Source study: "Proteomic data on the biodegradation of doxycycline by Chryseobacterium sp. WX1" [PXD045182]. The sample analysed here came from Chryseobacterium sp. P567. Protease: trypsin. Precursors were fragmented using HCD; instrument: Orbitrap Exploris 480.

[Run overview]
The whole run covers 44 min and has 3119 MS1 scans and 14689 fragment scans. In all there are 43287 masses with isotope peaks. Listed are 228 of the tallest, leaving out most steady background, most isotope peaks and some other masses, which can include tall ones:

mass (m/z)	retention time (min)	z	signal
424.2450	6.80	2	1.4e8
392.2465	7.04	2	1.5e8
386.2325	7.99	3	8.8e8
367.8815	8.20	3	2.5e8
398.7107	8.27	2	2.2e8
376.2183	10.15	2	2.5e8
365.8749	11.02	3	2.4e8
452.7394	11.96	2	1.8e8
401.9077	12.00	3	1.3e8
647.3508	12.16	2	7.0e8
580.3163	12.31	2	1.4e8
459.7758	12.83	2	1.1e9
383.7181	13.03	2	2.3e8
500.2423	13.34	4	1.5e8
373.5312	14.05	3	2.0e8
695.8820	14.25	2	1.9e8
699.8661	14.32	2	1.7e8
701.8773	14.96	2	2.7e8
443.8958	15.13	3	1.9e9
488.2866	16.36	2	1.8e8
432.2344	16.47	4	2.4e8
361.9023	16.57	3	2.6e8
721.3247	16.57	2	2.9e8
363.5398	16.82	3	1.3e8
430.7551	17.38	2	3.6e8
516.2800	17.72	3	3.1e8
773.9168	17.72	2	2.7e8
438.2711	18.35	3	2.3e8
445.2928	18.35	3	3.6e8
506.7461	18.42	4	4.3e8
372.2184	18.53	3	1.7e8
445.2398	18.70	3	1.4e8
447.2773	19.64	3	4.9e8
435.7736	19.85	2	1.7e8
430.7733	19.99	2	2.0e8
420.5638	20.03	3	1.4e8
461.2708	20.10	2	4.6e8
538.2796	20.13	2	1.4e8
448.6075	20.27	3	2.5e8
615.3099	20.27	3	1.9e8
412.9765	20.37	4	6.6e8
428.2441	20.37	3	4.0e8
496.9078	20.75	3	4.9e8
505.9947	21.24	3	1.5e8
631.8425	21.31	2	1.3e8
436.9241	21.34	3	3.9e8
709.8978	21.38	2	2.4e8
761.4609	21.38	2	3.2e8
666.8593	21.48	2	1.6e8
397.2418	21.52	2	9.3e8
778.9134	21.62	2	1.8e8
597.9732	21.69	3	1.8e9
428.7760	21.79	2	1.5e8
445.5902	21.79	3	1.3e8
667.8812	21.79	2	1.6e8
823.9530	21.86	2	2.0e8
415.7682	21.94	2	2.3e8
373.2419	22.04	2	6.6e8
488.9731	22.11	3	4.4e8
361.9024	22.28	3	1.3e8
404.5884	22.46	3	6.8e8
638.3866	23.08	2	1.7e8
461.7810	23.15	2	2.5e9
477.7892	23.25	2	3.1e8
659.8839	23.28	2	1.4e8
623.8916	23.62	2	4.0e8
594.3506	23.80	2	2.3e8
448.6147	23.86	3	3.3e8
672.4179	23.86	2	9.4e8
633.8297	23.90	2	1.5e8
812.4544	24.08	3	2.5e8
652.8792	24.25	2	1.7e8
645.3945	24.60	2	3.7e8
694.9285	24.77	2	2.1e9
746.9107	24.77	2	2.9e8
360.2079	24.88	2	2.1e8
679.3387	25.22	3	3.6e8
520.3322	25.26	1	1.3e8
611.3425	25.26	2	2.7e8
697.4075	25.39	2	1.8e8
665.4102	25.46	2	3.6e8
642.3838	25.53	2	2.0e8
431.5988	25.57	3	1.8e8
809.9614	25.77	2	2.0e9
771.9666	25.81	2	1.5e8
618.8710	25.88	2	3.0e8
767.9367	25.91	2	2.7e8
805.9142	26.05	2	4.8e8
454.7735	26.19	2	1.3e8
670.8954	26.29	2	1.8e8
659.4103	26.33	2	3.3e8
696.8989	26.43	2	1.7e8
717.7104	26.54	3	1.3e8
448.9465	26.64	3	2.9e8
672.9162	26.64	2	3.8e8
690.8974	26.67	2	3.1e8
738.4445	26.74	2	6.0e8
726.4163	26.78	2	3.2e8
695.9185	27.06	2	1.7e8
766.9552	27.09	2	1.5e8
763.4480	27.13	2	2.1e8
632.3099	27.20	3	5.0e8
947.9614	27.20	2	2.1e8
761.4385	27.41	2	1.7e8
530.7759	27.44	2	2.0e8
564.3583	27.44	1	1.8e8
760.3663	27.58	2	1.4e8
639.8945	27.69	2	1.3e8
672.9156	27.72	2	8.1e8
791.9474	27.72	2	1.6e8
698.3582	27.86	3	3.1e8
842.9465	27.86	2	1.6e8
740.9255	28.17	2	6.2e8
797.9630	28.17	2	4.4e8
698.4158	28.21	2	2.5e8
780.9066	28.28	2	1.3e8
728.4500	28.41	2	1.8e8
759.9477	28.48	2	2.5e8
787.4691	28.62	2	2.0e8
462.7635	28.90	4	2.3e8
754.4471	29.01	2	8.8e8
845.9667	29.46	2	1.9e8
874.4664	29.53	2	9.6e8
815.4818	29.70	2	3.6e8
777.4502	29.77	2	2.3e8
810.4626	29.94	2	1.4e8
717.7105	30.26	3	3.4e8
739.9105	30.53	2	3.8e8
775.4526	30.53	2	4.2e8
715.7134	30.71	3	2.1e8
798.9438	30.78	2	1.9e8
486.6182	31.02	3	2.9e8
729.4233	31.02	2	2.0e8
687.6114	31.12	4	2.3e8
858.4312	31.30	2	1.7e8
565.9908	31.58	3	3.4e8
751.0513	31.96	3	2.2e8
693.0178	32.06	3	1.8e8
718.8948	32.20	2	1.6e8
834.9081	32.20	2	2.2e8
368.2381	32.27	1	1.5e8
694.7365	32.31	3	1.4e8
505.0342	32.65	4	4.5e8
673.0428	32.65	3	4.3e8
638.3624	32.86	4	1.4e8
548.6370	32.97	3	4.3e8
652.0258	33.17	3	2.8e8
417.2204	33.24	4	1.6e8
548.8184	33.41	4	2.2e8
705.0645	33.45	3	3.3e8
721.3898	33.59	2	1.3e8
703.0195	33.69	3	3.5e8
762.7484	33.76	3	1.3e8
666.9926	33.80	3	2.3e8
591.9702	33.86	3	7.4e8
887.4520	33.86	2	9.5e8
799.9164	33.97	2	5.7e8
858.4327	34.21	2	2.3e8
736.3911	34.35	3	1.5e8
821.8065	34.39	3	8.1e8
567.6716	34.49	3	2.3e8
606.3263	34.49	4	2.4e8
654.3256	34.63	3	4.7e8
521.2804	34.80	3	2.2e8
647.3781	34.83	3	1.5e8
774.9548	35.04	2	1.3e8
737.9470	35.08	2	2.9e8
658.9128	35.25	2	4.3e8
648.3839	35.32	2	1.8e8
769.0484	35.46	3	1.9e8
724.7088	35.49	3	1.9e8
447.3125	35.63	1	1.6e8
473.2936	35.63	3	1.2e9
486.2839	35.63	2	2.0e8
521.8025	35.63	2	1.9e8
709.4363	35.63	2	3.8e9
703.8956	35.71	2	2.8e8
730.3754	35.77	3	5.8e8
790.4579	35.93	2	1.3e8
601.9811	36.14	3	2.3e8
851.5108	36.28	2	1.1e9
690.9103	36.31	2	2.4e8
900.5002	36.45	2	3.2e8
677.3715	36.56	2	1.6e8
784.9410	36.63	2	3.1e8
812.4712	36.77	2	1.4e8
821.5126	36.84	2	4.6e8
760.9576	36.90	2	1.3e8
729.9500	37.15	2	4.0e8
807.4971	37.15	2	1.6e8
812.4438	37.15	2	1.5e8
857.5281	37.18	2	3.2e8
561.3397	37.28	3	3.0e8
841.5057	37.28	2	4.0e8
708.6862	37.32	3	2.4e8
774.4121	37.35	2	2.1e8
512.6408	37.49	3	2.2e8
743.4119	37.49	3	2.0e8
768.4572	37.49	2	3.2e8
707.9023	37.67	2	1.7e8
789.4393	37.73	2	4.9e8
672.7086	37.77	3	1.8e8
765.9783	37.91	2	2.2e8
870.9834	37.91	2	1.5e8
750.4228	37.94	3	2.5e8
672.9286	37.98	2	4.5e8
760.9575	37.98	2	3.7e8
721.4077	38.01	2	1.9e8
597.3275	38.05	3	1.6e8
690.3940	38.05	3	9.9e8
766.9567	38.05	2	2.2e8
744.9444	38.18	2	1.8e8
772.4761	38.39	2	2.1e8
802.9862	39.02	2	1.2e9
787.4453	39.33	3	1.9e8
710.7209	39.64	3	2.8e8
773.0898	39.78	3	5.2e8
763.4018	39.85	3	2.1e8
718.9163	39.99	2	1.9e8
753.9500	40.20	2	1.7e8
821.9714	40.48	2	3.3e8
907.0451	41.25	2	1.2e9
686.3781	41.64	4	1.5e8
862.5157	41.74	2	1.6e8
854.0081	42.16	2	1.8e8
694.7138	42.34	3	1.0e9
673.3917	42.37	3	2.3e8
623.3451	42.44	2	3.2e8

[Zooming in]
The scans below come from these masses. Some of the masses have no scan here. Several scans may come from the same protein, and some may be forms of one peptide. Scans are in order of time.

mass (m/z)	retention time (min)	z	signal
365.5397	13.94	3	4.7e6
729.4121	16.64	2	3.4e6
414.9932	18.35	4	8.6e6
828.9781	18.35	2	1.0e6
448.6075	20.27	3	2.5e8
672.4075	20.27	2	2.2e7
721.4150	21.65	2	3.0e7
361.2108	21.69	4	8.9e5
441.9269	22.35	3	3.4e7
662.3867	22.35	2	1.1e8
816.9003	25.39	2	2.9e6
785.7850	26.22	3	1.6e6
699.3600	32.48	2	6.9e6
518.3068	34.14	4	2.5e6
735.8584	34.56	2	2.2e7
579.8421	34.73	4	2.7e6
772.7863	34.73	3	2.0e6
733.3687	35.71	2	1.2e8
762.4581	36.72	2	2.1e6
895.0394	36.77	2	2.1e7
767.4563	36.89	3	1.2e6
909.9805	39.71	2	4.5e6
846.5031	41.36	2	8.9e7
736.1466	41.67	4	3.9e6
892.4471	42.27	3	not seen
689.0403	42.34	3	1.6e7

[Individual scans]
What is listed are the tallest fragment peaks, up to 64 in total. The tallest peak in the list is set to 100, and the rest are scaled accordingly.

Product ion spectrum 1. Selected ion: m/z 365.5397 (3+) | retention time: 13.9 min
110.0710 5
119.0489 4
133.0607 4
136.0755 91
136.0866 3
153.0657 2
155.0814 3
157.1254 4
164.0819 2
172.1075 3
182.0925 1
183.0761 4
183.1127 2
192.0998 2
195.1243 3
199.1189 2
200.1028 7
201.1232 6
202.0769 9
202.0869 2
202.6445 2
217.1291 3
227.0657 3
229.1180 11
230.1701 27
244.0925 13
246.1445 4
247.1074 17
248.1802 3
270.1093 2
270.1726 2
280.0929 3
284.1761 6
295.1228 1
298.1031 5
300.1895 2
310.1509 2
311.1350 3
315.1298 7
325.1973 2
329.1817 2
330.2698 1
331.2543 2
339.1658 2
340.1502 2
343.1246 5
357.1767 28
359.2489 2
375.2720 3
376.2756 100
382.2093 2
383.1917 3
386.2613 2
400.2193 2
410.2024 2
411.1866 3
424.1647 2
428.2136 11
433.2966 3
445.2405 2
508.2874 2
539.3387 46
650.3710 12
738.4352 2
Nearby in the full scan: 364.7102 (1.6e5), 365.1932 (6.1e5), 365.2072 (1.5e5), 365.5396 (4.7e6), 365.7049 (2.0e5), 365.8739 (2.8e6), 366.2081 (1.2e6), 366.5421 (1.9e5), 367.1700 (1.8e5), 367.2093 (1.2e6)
Identified fragments: 376.2756 [y1] | 136.0755 [imm Y] | 539.3387 [y2] | 357.1767 [b3] | 230.1701 [cleaved tag] | 244.0925 [DQ internal] | 650.3710 [y3-NH3] | 229.1180 [b2] | 428.2136 [b4] | 200.1028 [QA internal] | 315.1298 [DQA internal] | 201.1232 [a2] | 411.1866 [b4-NH3] | 172.1075 [QA-CO internal] | 738.4352 [y4] | 340.1502 [b3-NH3] | 410.2024 [b4-H2O] | 329.1817 [a3] | 339.1658 [b3-H2O] | 270.1726 [y2++] | 359.2489 [y1-NH3] | 400.2193 [a4]
Hits:
- LDQAQYK[TMT6plex]	95%
Protein: ATP synthase subunit alpha (atpA, A0A411DI82, Chryseobacterium indologenes)

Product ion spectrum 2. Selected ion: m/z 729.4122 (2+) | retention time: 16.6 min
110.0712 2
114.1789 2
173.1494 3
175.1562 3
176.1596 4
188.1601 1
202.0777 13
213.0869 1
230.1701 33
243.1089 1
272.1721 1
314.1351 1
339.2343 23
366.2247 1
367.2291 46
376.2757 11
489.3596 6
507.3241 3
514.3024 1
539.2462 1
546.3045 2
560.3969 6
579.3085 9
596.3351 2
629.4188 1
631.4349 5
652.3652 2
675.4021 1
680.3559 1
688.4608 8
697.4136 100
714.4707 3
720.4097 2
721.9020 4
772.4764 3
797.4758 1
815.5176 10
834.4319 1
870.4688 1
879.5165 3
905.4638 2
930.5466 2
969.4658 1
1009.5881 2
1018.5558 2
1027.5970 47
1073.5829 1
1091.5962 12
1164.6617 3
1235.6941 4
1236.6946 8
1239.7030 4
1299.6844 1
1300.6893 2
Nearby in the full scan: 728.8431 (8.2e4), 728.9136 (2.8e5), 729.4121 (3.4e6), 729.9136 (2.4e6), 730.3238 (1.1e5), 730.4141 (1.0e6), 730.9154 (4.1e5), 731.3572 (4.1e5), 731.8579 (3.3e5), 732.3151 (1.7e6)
Identified fragments: 697.4136 [precursor-CH4SO++] | 1027.5970 [y8-CH4SO] | 367.2291 [b1] | 230.1701 [cleaved tag] | 339.2343 [a1] | 1091.5962 [y8] | 376.2757 [y1] | 815.5176 [y6-CH4SO] | 579.3085 [b3] | 489.3596 [y2] | 560.3969 [y3] | 631.4349 [y4] | 714.4707 [y5-CH4SO] | 879.5165 [y6] | 930.5466 [y7-CH4SO] | 1018.5558 [b8-CH4SO] | 720.4097 [precursor-H2O++] | 110.0712 [imm H] | 546.3045 [y8++] | 905.4638 [b7-CH4SO] | 652.3652 [a4] | 680.3559 [b4] | 1073.5829 [y8-H2O] | 514.3024 [y8-CH4SO++] | 314.1351 [PDT internal] | 834.4319 [b6-CH4SO] | 969.4658 [b7]
Hits:
- [TMT6plex]-HPDTM[Oxidation]AAIK[TMT6plex]	99%
Protein: ATP synthase subunit alpha (atpA, A0A411DI82, Chryseobacterium indologenes)

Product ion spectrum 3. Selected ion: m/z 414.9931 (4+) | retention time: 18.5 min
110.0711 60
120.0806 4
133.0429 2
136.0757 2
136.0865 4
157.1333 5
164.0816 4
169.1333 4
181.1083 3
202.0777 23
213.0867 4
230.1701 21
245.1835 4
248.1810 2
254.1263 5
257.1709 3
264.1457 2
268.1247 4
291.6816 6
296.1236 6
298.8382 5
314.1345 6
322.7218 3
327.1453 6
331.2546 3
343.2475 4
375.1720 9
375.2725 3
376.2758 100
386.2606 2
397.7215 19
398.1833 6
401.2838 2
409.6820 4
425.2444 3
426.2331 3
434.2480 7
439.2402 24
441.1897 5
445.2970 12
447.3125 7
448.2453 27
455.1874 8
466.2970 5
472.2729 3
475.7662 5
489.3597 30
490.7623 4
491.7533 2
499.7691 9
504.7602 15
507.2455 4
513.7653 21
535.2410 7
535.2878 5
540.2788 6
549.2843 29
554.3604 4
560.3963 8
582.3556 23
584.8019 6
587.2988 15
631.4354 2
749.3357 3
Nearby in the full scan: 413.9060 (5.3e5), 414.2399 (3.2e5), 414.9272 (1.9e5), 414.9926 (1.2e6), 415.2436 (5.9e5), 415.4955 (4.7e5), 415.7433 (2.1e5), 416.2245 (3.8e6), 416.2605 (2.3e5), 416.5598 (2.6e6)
Against scan 2, the neutral mass is about 199.13 Da heavier. Shared peaks include scan 2's y1, y2, y3 and y4.
Identified fragments: 376.2758 [y1] | 110.0711 [imm H] | 489.3597 [y2] | 549.2843 [b8++] | 448.2453 [b6++] | 439.2402 [b6-H2O++] | 582.3556 [b3] | 513.7653 [b7++] | 230.1701 [cleaved tag] | 397.7215 [b5++] | 504.7602 [b7-H2O++] | 445.2970 [b2] | 375.1720 [TMAA internal] | 560.3963 [y3] | 291.6816 [b3++] | 314.1345 [PDT internal] | 584.8019 [b9++] | 540.2788 [b8-H2O++] | 296.1236 [PDT-H2O internal] | 213.0867 [PD internal] | 245.1835 [y2++] | 554.3604 [a3] | 631.4354 [y4]
Hits:
- SK[TMT6plex]HPDTMAAIK[TMT6plex]	99%
Protein: ATP synthase subunit alpha (atpA, A0A411DI82, Chryseobacterium indologenes)

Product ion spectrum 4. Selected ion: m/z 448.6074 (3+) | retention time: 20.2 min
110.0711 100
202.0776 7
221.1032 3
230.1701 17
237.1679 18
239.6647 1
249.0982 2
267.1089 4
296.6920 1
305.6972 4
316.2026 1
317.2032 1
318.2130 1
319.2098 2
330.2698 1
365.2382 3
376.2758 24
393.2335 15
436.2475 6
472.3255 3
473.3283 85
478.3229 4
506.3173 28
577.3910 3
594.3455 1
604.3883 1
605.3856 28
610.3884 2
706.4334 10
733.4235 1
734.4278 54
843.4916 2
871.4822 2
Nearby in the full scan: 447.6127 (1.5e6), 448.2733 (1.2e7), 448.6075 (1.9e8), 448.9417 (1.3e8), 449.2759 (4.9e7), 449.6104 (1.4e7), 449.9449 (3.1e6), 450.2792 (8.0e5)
Identified fragments: 110.0711 [imm H] | 473.3283 [y2] | 734.4278 [b4] | 605.3856 [b3] | 506.3173 [b2] | 376.2758 [y1] | 237.1679 [y2++] | 230.1701 [cleaved tag] | 393.2335 [b1] | 706.4334 [a4] | 436.2475 [b5++] | 478.3229 [a2] | 305.6972 [y3++] | 267.1089 [EH internal] | 365.2382 [a1] | 577.3910 [a3] | 249.0982 [EH-H2O internal] | 843.4916 [a5] | 871.4822 [b5] | 610.3884 [y3]
Hits:
- [TMT6plex]-YIVEHPK[TMT6plex]	99%
Protein: Gfo/Idh/MocA family oxidoreductase (EU348_10150, A0A411DME3, Chryseobacterium indologenes)

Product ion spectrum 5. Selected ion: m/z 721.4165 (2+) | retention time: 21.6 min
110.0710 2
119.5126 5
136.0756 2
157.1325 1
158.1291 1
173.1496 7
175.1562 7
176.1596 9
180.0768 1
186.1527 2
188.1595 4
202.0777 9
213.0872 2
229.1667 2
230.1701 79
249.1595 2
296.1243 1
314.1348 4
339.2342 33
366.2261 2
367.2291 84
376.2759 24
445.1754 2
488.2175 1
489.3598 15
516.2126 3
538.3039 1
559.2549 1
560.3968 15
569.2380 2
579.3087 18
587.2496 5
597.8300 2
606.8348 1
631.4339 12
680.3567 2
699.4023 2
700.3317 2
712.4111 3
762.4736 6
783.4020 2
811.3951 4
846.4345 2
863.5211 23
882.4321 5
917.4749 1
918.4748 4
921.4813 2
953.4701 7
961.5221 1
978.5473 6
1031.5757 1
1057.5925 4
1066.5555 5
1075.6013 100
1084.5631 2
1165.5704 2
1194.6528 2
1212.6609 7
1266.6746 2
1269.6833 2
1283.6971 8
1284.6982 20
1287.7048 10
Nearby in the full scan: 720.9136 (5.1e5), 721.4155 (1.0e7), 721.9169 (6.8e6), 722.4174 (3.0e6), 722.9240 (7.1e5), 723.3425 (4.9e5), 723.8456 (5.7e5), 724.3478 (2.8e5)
Against scan 2, the neutral mass is about 15.99 Da lighter. The peaks in common include that scan's b1, b3, b4, y1, y2, y3 and y4. Moved by the same mass, divided by the ion's charge: scan 2's b7 to 953.4701, y6 to 863.5211, y8 to 1075.6013, y8++ to 538.3039.
Identified fragments: 1075.6013 [y8] | 367.2291 [b1] | 230.1701 [cleaved tag] | 339.2342 [a1] | 376.2759 [y1] | 863.5211 [y6] | 579.3087 [b3] | 489.3598 [y2] | 560.3968 [y3] | 631.4339 [y4] | 953.4701 [b7] | 762.4736 [y5] | 978.5473 [y7] | 882.4321 [b6] | 1066.5555 [b8] | 587.2496 [PDTMAA internal] | 811.3951 [b5] | 314.1348 [PDT internal] | 1057.5925 [y8-H2O] | 712.4111 [precursor-H2O++] | 516.2126 [PDTMA internal] | 110.0710 [imm H] | 680.3567 [b4] | 783.4020 [a5] | 445.1754 [PDTM internal] | 213.0872 [PD internal] | 961.5221 [y7-NH3] | 538.3039 [y8++] | 296.1243 [PDT-H2O internal]
Hits:
- [TMT6plex]-HPDTMAAIK[TMT6plex]	99%
Protein: ATP synthase subunit alpha (atpA, A0A411DI82, Chryseobacterium indologenes)

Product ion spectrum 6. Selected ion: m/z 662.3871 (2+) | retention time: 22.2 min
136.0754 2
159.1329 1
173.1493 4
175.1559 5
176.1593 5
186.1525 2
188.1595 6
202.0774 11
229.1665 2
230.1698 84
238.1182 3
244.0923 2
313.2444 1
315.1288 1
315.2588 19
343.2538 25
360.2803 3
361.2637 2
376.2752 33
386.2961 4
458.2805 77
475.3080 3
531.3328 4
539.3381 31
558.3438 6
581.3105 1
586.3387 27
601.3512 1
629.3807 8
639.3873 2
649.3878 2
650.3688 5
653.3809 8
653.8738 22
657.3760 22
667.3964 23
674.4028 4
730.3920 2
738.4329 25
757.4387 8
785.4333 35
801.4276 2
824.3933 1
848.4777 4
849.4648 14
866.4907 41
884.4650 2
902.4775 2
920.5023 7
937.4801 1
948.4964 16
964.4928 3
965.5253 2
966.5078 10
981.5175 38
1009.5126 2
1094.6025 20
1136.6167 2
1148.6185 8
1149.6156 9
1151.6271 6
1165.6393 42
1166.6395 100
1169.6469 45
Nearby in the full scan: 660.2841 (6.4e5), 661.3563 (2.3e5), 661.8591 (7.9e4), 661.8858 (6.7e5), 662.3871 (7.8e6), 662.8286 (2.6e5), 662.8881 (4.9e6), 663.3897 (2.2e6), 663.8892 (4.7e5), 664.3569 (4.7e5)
Relative to scan 1, the neutral mass is about 229.16 Da heavier. Shared peaks include that scan's y1, y2 and y4. Shifted by that mass: that scan's b2 to 458.2805, b3 to 586.3387, b4 to 657.3760.
Identified fragments: 230.1698 [cleaved tag] | 458.2805 [b2] | 866.4907 [y5] | 981.5175 [y6] | 785.4333 [b5] | 376.2752 [y1] | 539.3381 [y2] | 586.3387 [b3] | 343.2538 [b1] | 738.4329 [y4] | 667.3964 [y3] | 653.8738 [precursor-NH3++] | 657.3760 [b4] | 315.2588 [a1] | 948.4964 [b6] | 849.4648 [y5-NH3] | 757.4387 [a5] | 629.3807 [a4] | 653.3809 [precursor-H2O++] | 920.5023 [a6] | 558.3438 [a3] | 650.3688 [y3-NH3] | 964.4928 [y6-NH3] | 244.0923 [DQ internal] | 136.0754 [imm Y] | 649.3878 [y3-H2O] | 315.1288 [DQA internal]
Hits:
- [TMT6plex]-LDQAQYK[TMT6plex]	99%
Protein: ATP synthase subunit alpha (atpA, A0A411DI82, Chryseobacterium indologenes)

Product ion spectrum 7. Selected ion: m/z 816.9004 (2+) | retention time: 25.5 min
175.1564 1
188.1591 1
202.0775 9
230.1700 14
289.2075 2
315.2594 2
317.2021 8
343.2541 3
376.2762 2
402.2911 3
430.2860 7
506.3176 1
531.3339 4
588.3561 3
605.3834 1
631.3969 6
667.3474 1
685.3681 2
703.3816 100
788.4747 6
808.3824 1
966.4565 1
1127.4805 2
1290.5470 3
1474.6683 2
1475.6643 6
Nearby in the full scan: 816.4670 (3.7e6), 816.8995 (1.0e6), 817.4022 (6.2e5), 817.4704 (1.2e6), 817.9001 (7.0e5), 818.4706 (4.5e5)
Identified fragments: 230.1700 [cleaved tag] | 343.2541 [b1] | 1290.5470 [y8] | 315.2594 [a1] | 1127.4805 [y7] | 376.2762 [y1] | 667.3474 [y3] | 808.3824 [precursor-NH3++] | 966.4565 [b6] | 506.3176 [b2]
Hits:
- [TMT6plex]-IYGNC[Carbamidomethyl]EMC[Carbamidomethyl]K[TMT6plex]	90%
Protein: Copper chaperone CopZ (SAMN05421785_11260, A0A1N7QIL9, Chryseobacterium gambrini)

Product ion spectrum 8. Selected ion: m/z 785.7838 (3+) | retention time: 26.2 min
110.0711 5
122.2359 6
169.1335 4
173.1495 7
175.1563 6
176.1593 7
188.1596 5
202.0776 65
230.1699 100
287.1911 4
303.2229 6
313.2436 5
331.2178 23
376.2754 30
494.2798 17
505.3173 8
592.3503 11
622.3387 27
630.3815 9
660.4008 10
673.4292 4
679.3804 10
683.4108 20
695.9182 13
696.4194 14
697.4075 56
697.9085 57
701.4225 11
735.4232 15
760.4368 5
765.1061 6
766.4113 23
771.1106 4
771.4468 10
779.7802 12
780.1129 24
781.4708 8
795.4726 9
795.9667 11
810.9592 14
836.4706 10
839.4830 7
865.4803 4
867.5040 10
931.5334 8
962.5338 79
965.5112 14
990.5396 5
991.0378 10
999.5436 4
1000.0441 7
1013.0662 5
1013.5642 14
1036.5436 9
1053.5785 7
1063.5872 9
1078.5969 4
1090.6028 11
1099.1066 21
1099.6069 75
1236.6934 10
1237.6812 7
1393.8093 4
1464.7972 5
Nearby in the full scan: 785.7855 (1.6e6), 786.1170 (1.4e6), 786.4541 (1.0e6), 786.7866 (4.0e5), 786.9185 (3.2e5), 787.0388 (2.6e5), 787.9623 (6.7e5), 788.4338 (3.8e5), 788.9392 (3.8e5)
Identified fragments: 230.1699 [cleaved tag] | 962.5338 [y7] | 697.9085 [b8++ 13C] | 697.4075 [b8++] | 376.2754 [y1] | 622.3387 [b3] | 780.1129 [precursor-NH3+++] | 766.4113 [y5] | 331.2178 [b1] | 494.2798 [b2] | 735.4232 [b4] | 696.4194 [y9++ 13C] | 965.5112 [b6] | 810.9592 [y11++] | 695.9182 [y9++] | 779.7802 [precursor-H2O+++] | 592.3503 [y3] | 679.3804 [y4] | 867.5040 [y12++] | 991.0378 [b14++ 13C] | 660.4008 [y8++] | 836.4706 [b5] | 795.4726 [b10++] | 1036.5436 [b7] | 505.3173 [y2] | 931.5334 [y13++] | 303.2229 [a1] | 1013.0662 [y14++] | 760.4368 [y10++] | 990.5396 [b14++] | 865.4803 [y6] | 1393.8093 [b8]
Hits:
- [TMT6plex]-TYQLTEAK[TMT6plex]PVSSSEK[TMT6plex]	99%
Protein: Lipoprotein (EU348_12890, A0A411DP01, Chryseobacterium indologenes)

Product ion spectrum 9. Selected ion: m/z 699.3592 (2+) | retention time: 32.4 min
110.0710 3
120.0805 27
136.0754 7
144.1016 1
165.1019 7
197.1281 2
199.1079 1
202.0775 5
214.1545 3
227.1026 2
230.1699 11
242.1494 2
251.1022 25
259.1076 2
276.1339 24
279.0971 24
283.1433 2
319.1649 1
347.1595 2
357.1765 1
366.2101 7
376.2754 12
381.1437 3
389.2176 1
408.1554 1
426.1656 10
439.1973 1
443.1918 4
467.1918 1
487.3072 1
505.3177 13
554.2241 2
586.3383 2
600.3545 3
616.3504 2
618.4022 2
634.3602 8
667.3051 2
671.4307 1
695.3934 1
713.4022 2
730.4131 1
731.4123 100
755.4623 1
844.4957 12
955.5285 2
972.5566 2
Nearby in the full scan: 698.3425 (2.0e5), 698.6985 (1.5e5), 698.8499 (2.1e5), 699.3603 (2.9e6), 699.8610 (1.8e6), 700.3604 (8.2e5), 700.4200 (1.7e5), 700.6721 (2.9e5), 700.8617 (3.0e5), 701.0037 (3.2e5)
Identified fragments: 731.4123 [y4] | 120.0805 [imm F] | 251.1022 [a2] | 279.0971 [b2] | 276.1339 [FQ internal] | 505.3177 [y2] | 844.4957 [y5] | 376.2754 [y1] | 230.1699 [cleaved tag] | 426.1656 [b3] | 634.3602 [y3] | 136.0754 [imm Y] | 366.2101 [y4++] | 214.1545 [QL-CO internal] | 713.4022 [y4-H2O] | 554.2241 [b4] | 955.5285 [y6-NH3] | 972.5566 [y6] | 242.1494 [QL internal] | 227.1026 [PE internal] | 667.3051 [b5] | 616.3504 [y3-H2O] | 487.3072 [y2-H2O] | 408.1554 [b3-H2O] | 389.2176 [FQL internal] | 199.1079 [PE-CO internal] | 439.1973 [YFQ internal]
Hits:
- DYFQLPEEK[TMT6plex]	99%
Protein: Ketoacyl-ACP synthase III (EU348_10565, A0A411DMQ1, Chryseobacterium indologenes)

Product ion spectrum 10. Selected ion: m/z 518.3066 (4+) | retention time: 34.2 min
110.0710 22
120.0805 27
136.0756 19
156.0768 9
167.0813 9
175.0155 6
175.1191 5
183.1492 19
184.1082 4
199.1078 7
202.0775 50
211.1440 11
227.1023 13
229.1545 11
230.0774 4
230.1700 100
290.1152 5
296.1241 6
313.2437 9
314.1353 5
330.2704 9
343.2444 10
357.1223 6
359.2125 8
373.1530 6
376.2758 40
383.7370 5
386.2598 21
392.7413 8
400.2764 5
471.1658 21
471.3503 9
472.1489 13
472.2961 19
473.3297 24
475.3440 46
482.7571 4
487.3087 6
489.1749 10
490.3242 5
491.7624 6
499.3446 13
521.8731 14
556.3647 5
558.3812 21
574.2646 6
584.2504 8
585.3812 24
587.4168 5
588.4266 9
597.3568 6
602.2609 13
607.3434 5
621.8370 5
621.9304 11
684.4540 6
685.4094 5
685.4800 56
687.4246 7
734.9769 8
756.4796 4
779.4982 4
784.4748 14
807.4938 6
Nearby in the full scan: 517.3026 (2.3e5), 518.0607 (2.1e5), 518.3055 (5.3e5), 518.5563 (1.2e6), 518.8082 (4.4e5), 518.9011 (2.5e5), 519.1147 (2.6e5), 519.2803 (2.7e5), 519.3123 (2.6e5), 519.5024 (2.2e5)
Identified fragments: 230.1700 [cleaved tag] | 685.4800 [y4] | 475.3440 [y2] | 376.2758 [y1] | 558.3812 [SLK[TMT6plex] internal] | 471.1658 [b4-H2O] | 521.8731 [y5++] | 784.4748 [PESLK[TMT6plex] internal] | 602.2609 [b5] | 472.1489 [b4-NH3] | 621.9304 [y7++] | 489.1749 [b4] | 343.2444 [y4++] | 588.4266 [y3] | 734.9769 [y9++] | 584.2504 [b5-H2O] | 687.4246 [ESLK[TMT6plex] internal] | 574.2646 [a5] | 296.1241 [PES-H2O internal] | 357.1223 [b3-NH3] | 314.1353 [PES internal] | 490.3242 [y9+++]
Hits:
- QMNDLPESLK[TMT6plex]PIVK[TMT6plex]	99%
Protein: ATP synthase subunit alpha (atpA, A0A411DI82, Chryseobacterium indologenes)

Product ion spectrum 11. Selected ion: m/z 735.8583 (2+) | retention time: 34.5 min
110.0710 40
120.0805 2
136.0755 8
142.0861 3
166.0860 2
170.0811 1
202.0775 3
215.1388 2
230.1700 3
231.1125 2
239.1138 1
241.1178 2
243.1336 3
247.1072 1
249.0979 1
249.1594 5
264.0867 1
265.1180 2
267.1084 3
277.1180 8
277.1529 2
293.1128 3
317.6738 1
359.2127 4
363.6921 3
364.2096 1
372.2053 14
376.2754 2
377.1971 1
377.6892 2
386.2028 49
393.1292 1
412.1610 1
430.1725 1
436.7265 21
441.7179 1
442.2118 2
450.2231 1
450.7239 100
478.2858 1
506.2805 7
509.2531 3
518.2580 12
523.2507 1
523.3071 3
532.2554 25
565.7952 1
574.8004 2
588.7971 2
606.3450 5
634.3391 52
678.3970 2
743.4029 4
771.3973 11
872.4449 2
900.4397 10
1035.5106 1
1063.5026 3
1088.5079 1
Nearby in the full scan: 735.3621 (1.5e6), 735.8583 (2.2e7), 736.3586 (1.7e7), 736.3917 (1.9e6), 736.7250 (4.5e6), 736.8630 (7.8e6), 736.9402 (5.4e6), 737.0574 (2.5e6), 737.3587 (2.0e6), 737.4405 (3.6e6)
Identified fragments: 450.7239 [b5++] | 634.3391 [b3] | 386.2028 [b4++] | 110.0710 [imm H] | 532.2554 [b6++] | 771.3973 [b4] | 900.4397 [b5] | 136.0755 [imm Y] | 277.1180 [y2-H2O] | 506.2805 [b2] | 606.3450 [a3] | 249.1594 [YI-CO internal] | 743.4029 [a4] | 359.2127 [b1] | 243.1336 [IE internal] | 1063.5026 [b6] | 267.1084 [HE internal] | 230.1700 [cleaved tag] | 293.1128 [EY internal] | 166.0860 [y1] | 872.4449 [a5] | 120.0805 [imm F] | 215.1388 [IE-CO internal] | 377.6892 [b4-NH3++] | 265.1180 [EY-CO internal] | 588.7971 [b7++] | 442.2118 [b5-NH3++] | 277.1529 [YI internal] | 1035.5106 [a6] | 249.0979 [HE-H2O internal] | 523.2507 [b6-H2O++] | 412.1610 [HEY-H2O internal] | 239.1138 [HE-CO internal] | 441.7179 [b5-H2O++] | 377.1971 [b4-H2O++] | 478.2858 [a2] | 430.1725 [HEY internal]
Hits:
- [TMT6plex]-EFQHEYIEF	99%
Protein: ATP synthase subunit alpha (atpA, A0A411DI82, Chryseobacterium indologenes)

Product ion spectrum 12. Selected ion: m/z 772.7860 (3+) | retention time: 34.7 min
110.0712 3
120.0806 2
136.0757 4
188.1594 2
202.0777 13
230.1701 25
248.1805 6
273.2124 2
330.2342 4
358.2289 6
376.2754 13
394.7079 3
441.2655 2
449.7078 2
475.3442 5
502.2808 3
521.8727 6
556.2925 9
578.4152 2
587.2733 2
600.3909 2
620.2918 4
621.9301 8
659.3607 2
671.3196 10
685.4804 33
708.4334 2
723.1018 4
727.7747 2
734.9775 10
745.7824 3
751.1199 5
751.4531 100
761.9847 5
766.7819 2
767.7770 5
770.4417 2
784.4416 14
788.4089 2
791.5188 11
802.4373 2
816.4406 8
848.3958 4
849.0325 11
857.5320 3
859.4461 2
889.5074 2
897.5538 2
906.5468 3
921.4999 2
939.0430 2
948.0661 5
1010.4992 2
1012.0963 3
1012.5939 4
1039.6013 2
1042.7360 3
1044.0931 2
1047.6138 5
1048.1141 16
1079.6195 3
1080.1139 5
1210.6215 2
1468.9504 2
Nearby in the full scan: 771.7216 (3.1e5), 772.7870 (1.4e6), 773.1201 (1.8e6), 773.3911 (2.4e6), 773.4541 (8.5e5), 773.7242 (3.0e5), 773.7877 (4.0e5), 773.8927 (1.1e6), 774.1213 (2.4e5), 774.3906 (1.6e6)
Relative to scan 10, this peptide measures about 246.14 Da heavier. The peaks in common include that scan's y1, y2, y4, y5++, y7++ and y9++. Moved by the same mass: scan 10's b5 to 848.3958.
Identified fragments: 751.4531 [precursor-CH4SO+++] | 685.4804 [y4] | 230.1701 [cleaved tag] | 376.2754 [y1] | 849.0325 [y11++] | 791.5188 [y10++] | 734.9775 [y9++] | 671.3196 [b4-CH4SO] | 556.2925 [b3-CH4SO] | 816.4406 [b10++] | 621.9301 [y7++] | 521.8727 [y5++] | 358.2289 [b1] | 475.3442 [y2] | 330.2342 [a1] | 620.2918 [b3] | 848.3958 [b5] | 906.5468 [y12++] | 1042.7360 [y5] | 1010.4992 [b7-CH4SO] | 578.4152 [y6++] | 766.7819 [precursor-H2O+++] | 1468.9504 [y9] | 441.2655 [b2-CH4SO] | 1210.6215 [b9-CH4SO] | 921.4999 [b12++]
Hits:
- [TMT6plex]-QM[Oxidation]N[Deamidated]DLPESLK[TMT6plex]PIVK[TMT6plex]	98%
Protein: ATP synthase subunit alpha (atpA, A0A411DI82, Chryseobacterium indologenes)

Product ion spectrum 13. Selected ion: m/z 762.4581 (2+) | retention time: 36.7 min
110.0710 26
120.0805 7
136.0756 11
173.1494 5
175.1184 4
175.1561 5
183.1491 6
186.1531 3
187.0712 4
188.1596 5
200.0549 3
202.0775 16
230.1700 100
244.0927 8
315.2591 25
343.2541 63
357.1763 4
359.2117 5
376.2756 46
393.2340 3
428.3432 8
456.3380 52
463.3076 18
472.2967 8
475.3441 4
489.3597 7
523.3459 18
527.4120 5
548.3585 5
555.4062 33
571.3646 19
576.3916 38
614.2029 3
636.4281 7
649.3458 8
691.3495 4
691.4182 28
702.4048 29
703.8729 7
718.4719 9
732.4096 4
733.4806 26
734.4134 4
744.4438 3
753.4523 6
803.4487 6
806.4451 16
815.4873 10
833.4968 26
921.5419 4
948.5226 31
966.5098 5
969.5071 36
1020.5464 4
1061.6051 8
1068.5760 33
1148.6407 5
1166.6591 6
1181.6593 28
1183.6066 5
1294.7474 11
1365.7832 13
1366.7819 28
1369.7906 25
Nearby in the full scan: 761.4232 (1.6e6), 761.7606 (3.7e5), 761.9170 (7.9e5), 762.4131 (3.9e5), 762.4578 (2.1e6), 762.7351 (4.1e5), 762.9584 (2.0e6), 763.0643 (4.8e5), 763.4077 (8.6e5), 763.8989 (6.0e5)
Identified fragments: 230.1700 [cleaved tag] | 343.2541 [b1] | 456.3380 [b2] | 376.2756 [y1] | 576.3916 [y3] | 969.5071 [y6] | 1068.5760 [y7] | 555.4062 [b3] | 948.5226 [b6] | 1181.6593 [y8] | 691.4182 [y4] | 833.4968 [b5] | 315.2591 [a1] | 463.3076 [y2] | 806.4451 [y5] | 136.0756 [imm Y] | 815.4873 [b5-H2O] | 718.4719 [b4] | 428.3432 [a2] | 1061.6051 [b7] | 753.4523 [precursor-H2O++] | 1148.6407 [b8] | 527.4120 [a3]
Hits:
- [TMT6plex]-LIVYDDLSK[TMT6plex]	99%
Protein: ATP synthase subunit alpha (atpA, A0A411DI82, Chryseobacterium indologenes)

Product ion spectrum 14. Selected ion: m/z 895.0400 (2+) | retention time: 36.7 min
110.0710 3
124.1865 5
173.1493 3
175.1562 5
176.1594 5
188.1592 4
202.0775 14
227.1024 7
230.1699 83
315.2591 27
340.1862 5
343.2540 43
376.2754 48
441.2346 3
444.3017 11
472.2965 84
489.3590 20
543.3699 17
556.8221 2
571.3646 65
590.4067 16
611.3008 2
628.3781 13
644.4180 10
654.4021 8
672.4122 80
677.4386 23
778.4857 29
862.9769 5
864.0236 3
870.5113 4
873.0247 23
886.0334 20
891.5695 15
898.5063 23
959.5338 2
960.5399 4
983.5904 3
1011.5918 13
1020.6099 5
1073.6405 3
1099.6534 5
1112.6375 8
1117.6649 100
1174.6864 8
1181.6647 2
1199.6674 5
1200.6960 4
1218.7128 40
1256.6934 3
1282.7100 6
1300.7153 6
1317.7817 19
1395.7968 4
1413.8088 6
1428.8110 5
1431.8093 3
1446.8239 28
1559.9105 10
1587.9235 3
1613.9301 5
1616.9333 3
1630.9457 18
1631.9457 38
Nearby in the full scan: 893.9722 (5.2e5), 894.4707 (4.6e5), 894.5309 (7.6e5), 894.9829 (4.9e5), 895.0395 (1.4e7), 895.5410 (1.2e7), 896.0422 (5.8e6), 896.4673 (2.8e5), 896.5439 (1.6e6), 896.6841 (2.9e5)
Identified fragments: 1117.6649 [y8] | 472.2965 [b2] | 230.1699 [cleaved tag] | 672.4122 [b4] | 571.3646 [b3] | 376.2754 [y1] | 343.2540 [b1] | 1218.7128 [y9] | 778.4857 [y5] | 1446.8239 [y11] | 315.2591 [a1] | 677.4386 [y4] | 898.5063 [b6] | 886.0334 [precursor-H2O++] | 489.3590 [y2] | 1317.7817 [y10] | 543.3699 [a3] | 590.4067 [y3] | 891.5695 [y6] | 1011.5918 [b7] | 444.3017 [a2] | 644.4180 [a4] | 654.4021 [b4-H2O] | 1112.6375 [b8] | 227.1024 [PE internal] | 1282.7100 [b10-H2O] | 1413.8088 [b11] | 1300.7153 [b10] | 1020.6099 [y7] | 1099.6534 [y8-H2O] | 340.1862 [PEI internal] | 1199.6674 [b9] | 1428.8110 [y11-H2O] | 870.5113 [a6] | 1395.7968 [b11-H2O] | 1200.6960 [y9-H2O] | 441.2346 [TPEI internal] | 983.5904 [a7] | 1181.6647 [b9-H2O]
Hits:
- [TMT6plex]-IEVTPEITSTLK[TMT6plex]	99%
Protein: Gliding motility-associated C-terminal domain-containing protein (EU348_08520, A0A411DLP8, Chryseobacterium indologenes)

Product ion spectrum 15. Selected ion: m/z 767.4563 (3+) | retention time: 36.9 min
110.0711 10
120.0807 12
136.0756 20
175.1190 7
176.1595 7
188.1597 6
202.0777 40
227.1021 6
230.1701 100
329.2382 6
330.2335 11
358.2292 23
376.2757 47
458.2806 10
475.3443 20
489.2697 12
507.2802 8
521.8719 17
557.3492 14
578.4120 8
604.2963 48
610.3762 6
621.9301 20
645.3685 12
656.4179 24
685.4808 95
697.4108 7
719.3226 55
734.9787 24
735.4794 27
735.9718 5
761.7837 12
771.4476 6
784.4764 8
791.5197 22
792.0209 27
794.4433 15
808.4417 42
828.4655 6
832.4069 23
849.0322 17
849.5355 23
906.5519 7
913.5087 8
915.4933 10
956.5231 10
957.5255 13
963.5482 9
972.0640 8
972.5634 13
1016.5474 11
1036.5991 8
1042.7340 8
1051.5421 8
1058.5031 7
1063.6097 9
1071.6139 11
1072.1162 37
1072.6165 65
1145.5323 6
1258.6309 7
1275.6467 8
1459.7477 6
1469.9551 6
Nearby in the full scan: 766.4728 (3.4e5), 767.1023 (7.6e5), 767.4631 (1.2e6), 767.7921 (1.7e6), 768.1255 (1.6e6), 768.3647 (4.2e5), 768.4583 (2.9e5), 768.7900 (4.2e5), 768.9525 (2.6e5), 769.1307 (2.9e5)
Compared with scan 12, the neutral mass is about 15.99 Da lighter. Recurring here: scan 12's y5, y5++, y6++, y7++, y9++, y10++, y11++ and y12++. Shifted by that mass, divided by the ion's charge: scan 12's b3 to 604.2963, b5 to 832.4069, b10++ to 808.4417, b12++ to 913.5087.
Identified fragments: 230.1701 [cleaved tag] | 685.4808 [y4] | 719.3226 [b4] | 604.2963 [b3] | 376.2757 [y1] | 808.4417 [b10++] | 735.4794 [y9++ 13C] | 792.0209 [y10++ 13C] | 734.9787 [y9++] | 832.4069 [b5] | 849.5355 [y11++ 13C] | 358.2292 [b1] | 791.5197 [y10++] | 475.3443 [y2] | 621.9301 [y7++] | 521.8719 [y5++] | 849.0322 [y11++] | 972.5634 [y13++ 13C] | 489.2697 [b2] | 761.7837 [precursor-NH3+++] | 330.2335 [a1] | 963.5482 [y13-NH3++] | 972.0640 [y13++] | 784.4764 [PESLK[TMT6plex] internal] | 1042.7340 [y5] | 578.4120 [y6++] | 913.5087 [b12++] | 906.5519 [y12++] | 1058.5031 [b7] | 227.1021 [PE internal] | 1145.5323 [b8]
Hits:
- [TMT6plex]-QMN[Deamidated]DLPESLK[TMT6plex]PIVK[TMT6plex]	99%
Protein: ATP synthase subunit alpha (atpA, A0A411DI82, Chryseobacterium indologenes)

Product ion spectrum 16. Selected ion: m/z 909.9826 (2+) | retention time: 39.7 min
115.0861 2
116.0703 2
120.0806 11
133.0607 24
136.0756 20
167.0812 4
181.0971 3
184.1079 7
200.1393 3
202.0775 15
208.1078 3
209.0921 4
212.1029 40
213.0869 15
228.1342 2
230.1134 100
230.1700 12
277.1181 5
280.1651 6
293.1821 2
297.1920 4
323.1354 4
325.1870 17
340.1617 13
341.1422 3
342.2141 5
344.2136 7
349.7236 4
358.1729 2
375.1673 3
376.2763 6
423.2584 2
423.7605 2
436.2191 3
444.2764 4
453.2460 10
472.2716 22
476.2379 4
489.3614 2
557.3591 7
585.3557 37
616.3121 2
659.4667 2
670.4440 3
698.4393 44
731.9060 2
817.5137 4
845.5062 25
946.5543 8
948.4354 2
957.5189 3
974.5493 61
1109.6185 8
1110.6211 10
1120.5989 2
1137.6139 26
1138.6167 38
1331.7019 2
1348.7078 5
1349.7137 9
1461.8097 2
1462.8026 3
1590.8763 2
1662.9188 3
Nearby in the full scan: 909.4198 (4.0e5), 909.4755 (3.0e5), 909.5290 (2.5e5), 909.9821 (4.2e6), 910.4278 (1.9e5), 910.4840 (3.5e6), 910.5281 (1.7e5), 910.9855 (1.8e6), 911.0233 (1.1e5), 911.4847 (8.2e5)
Identified fragments: 230.1134 [y2] | 974.5493 [b6] | 698.4393 [b4] | 212.1029 [y2-H2O] | 585.3557 [b3] | 1137.6139 [b7] | 845.5062 [b5] | 133.0607 [y1] | 472.2716 [b2] | 136.0756 [imm Y] | 325.1870 [PNI internal] | 213.0869 [y2-NH3] | 340.1617 [y3-H2O] | 230.1700 [cleaved tag] | 120.0806 [imm F] | 1110.6211 [a7 13C] | 453.2460 [y4-H2O] | 946.5543 [a6] | 1109.6185 [a7] | 557.3591 [a3] | 344.2136 [b1] | 277.1181 [FE internal] | 1348.7078 [b9] | 817.5137 [a5] | 444.2764 [a2] | 375.1673 [YPN internal] | 670.4440 [a4] | 341.1422 [y3-NH3] | 200.1393 [NI-CO internal] | 957.5189 [b6-NH3] | 228.1342 [NI internal] | 358.1729 [y3]
Hits:
- [TMT6plex]-NQILFEYPNIQPN	99%
Protein: Gfo/Idh/MocA family oxidoreductase (EU348_10305, A0A411DMG7, Chryseobacterium indologenes)

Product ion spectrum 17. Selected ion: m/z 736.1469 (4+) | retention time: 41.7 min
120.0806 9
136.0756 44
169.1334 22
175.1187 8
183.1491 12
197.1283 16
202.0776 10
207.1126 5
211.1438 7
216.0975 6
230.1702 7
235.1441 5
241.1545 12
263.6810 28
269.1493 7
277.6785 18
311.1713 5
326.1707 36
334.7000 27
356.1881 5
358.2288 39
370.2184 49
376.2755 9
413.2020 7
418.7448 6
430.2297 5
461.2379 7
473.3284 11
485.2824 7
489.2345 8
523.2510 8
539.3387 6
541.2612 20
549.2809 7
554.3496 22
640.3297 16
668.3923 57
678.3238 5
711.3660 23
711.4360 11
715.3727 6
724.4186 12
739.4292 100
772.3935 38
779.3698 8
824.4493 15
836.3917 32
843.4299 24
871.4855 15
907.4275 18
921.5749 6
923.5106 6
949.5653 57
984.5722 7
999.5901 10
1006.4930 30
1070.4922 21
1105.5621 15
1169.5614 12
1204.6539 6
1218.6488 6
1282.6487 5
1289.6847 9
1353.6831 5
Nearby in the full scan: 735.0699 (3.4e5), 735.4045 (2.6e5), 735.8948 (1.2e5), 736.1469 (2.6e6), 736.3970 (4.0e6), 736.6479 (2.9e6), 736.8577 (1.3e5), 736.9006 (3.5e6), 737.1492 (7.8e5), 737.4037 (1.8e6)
Identified fragments: 739.4292 [b5] | 668.3923 [b4] | 949.5653 [b7] | 136.0756 [imm Y] | 358.2288 [b1] | 772.3935 [y7-CH4SO] | 326.1707 [PVE internal] | 836.3917 [y7] | 1006.4930 [y9-CH4SO] | 843.4299 [y8-CH4SO] | 554.3496 [b3] | 169.1334 [PV-CO internal] | 1070.4922 [y9] | 541.2612 [PVESQ internal] | 907.4275 [y8] | 197.1283 [PV internal] | 640.3297 [PVESQV internal] | 1105.5621 [y10-CH4SO] | 183.1491 [PL-CO internal] | 1169.5614 [y10] | 711.4360 [a5] | 1289.6847 [y12-CH4SO] | 175.1187 [y1] | 779.3698 [y6] | 230.1702 [cleaved tag] | 549.2809 [y4] | 485.2824 [y4-CH4SO] | 211.1438 [PL internal] | 413.2020 [PVES internal] | 715.3727 [y6-CH4SO] | 1218.6488 [y11-CH4SO] | 921.5749 [a7] | 216.0975 [SQ internal] | 1282.6487 [y11] | 678.3238 [y5] | 1353.6831 [y12] | 311.1713 [PVN internal]
Hits:
- [TMT6plex]-QPVNAPLPVESQVAIVYAGTENLM[Oxidation]R	99%
Protein: ATP synthase subunit alpha (atpA, A0A411DI82, Chryseobacterium indologenes)

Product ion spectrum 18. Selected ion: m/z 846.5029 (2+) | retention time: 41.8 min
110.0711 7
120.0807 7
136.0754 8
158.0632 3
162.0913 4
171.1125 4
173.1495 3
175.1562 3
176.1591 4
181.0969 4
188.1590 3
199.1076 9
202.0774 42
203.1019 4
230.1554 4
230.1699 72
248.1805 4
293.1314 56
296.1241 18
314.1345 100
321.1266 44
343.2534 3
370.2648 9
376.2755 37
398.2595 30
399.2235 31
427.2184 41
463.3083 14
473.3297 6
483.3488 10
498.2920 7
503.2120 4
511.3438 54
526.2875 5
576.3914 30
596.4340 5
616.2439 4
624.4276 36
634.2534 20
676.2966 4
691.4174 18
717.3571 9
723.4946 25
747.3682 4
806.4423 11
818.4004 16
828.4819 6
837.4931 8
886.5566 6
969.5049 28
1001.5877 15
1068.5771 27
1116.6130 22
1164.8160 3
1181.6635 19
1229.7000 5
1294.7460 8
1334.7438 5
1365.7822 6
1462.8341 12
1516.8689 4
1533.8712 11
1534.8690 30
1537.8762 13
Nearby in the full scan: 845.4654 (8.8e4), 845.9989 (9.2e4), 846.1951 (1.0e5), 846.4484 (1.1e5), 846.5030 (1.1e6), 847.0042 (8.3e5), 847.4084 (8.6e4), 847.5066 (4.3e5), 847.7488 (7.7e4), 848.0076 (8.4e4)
Against scan 13, this peptide measures about 168.09 Da heavier. The peaks in common include scan 13's y1, y2, y3, y4, y5, y6, y7 and y8. Moved by the same mass: that scan's b1 to 511.3438 (b3 here), b2 to 624.4276 (b4 here), b3 to 723.4946 (b5 here), b4 to 886.5566 (b6 here), b5 to 1001.5877 (b7 here).
Identified fragments: 230.1699 [cleaved tag] | 511.3438 [b3] | 376.2755 [y1] | 624.4276 [b4] | 398.2595 [b2] | 576.3914 [y3] | 969.5049 [y6] | 1068.5771 [y7] | 723.4946 [b5] | 1116.6130 [b8] | 1181.6635 [y8] | 691.4174 [y4] | 1001.5877 [b7] | 463.3083 [y2] | 806.4423 [y5] | 483.3488 [a3] | 370.2648 [a2] | 1294.7460 [y9] | 136.0754 [imm Y] | 837.4931 [precursor-H2O++] | 886.5566 [b6] | 1365.7822 [y10] | 1229.7000 [b9] | 596.4340 [a4]
Hits:
- [TMT6plex]-PALIVYDDLSK[TMT6plex]	99%
Protein: ATP synthase subunit alpha (atpA, A0A411DI82, Chryseobacterium indologenes)

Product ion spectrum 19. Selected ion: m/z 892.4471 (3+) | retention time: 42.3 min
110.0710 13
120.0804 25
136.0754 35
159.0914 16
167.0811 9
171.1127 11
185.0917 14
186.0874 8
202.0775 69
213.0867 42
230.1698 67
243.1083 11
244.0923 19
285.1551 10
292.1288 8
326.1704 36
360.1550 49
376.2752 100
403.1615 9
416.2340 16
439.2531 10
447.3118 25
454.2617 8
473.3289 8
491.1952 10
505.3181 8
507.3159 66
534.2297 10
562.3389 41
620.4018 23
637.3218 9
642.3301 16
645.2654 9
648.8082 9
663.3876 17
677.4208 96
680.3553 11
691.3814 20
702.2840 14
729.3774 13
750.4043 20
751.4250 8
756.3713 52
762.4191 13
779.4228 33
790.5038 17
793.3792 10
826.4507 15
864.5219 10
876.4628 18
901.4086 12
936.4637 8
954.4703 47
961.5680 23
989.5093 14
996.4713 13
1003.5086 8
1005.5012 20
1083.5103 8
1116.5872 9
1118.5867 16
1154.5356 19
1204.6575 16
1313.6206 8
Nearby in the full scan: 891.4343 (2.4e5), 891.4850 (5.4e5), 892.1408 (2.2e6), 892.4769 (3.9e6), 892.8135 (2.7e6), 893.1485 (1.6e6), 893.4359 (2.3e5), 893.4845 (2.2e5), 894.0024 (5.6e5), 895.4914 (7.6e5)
Identified fragments: 376.2752 [y1] | 230.1698 [cleaved tag] | 756.3713 [b5] | 360.1550 [PFD internal] | 954.4703 [b7] | 562.3389 [y3] | 120.0804 [imm F] | 1005.5012 [y7] | 691.3814 [y4] | 876.4628 [y6] | 642.3301 [b4] | 1118.5867 [y8] | 416.2340 [b2] | 762.4191 [y5] | 491.1952 [PFDM internal] | 1313.6206 [b10] | 936.4637 [b7-H2O] | 505.3181 [y2]
Hits:
- [TMT6plex]-DAPENPTPFDMIIENAEGEK[TMT6plex]	99%
Protein: Gfo/Idh/MocA family oxidoreductase (EU348_10305, A0A411DMG7, Chryseobacterium indologenes)

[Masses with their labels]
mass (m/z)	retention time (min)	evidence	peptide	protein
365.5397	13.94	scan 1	LDQAQYK[TMT6plex]	atpA
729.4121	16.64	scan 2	[TMT6plex]-HPDTM[Oxidation]AAIK[TMT6plex]	atpA
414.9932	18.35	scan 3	SK[TMT6plex]HPDTMAAIK[TMT6plex]	atpA
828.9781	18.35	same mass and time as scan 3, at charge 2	SK[TMT6plex]HPDTMAAIK[TMT6plex]	atpA
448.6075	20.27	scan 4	[TMT6plex]-YIVEHPK[TMT6plex]	Gfo/Idh/MocA family oxidoreductase (A0A411DME3)
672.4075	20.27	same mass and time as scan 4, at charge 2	[TMT6plex]-YIVEHPK[TMT6plex]	Gfo/Idh/MocA family oxidoreductase (A0A411DME3)
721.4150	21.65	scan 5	[TMT6plex]-HPDTMAAIK[TMT6plex]	atpA
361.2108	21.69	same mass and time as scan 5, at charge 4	[TMT6plex]-HPDTMAAIK[TMT6plex]	atpA
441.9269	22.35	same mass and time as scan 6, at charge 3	[TMT6plex]-LDQAQYK[TMT6plex]	atpA
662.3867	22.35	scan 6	[TMT6plex]-LDQAQYK[TMT6plex]	atpA
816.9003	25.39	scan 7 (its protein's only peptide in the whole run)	[TMT6plex]-IYGNC[Carbamidomethyl]EMC[Carbamidomethyl]K[TMT6plex]	Copper chaperone CopZ (A0A1N7QIL9) (rests on one peptide)
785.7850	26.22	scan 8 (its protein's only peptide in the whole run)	[TMT6plex]-TYQLTEAK[TMT6plex]PVSSSEK[TMT6plex]	Lipoprotein (A0A411DP01) (rests on one peptide)
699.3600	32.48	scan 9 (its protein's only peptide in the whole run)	DYFQLPEEK[TMT6plex]	Ketoacyl-ACP synthase III (A0A411DMQ1) (rests on one peptide)
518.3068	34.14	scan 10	QMNDLPESLK[TMT6plex]PIVK[TMT6plex]	atpA
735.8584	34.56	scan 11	[TMT6plex]-EFQHEYIEF	atpA
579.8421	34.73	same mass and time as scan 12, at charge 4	[TMT6plex]-QM[Oxidation]N[Deamidated]DLPESLK[TMT6plex]PIVK[TMT6plex]	atpA
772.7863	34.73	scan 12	[TMT6plex]-QM[Oxidation]N[Deamidated]DLPESLK[TMT6plex]PIVK[TMT6plex]	atpA
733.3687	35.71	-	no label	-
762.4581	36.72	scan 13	[TMT6plex]-LIVYDDLSK[TMT6plex]	atpA
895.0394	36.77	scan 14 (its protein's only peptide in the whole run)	[TMT6plex]-IEVTPEITSTLK[TMT6plex]	Gliding motility-associated C-terminal domain-containing protein (A0A411DLP8) (rests on one peptide)
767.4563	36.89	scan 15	[TMT6plex]-QMN[Deamidated]DLPESLK[TMT6plex]PIVK[TMT6plex]	atpA
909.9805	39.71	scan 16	[TMT6plex]-NQILFEYPNIQPN	Gfo/Idh/MocA family oxidoreductase (A0A411DMG7)
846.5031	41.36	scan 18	[TMT6plex]-PALIVYDDLSK[TMT6plex]	atpA
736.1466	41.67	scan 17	[TMT6plex]-QPVNAPLPVESQVAIVYAGTENLM[Oxidation]R	atpA
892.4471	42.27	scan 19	[TMT6plex]-DAPENPTPFDMIIENAEGEK[TMT6plex]	Gfo/Idh/MocA family oxidoreductase (A0A411DMG7)
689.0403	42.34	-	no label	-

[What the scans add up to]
- Scans 1, 2, 3, 5, 6, 10, 11, 12, 13, 15, 17 and 18: 8 peptides of ATP synthase subunit alpha (atpA, A0A411DI82, Chryseobacterium indologenes). These scans cover residues 262-272, 320-333, 409-415, 447-471, 480-488 and 491-501 of its 525 residues.
- Scans 16 and 19: 2 peptides of Gfo/Idh/MocA family oxidoreductase (EU348_10305, A0A411DMG7, Chryseobacterium indologenes). These scans cover residues 246-278 of its 320 residues.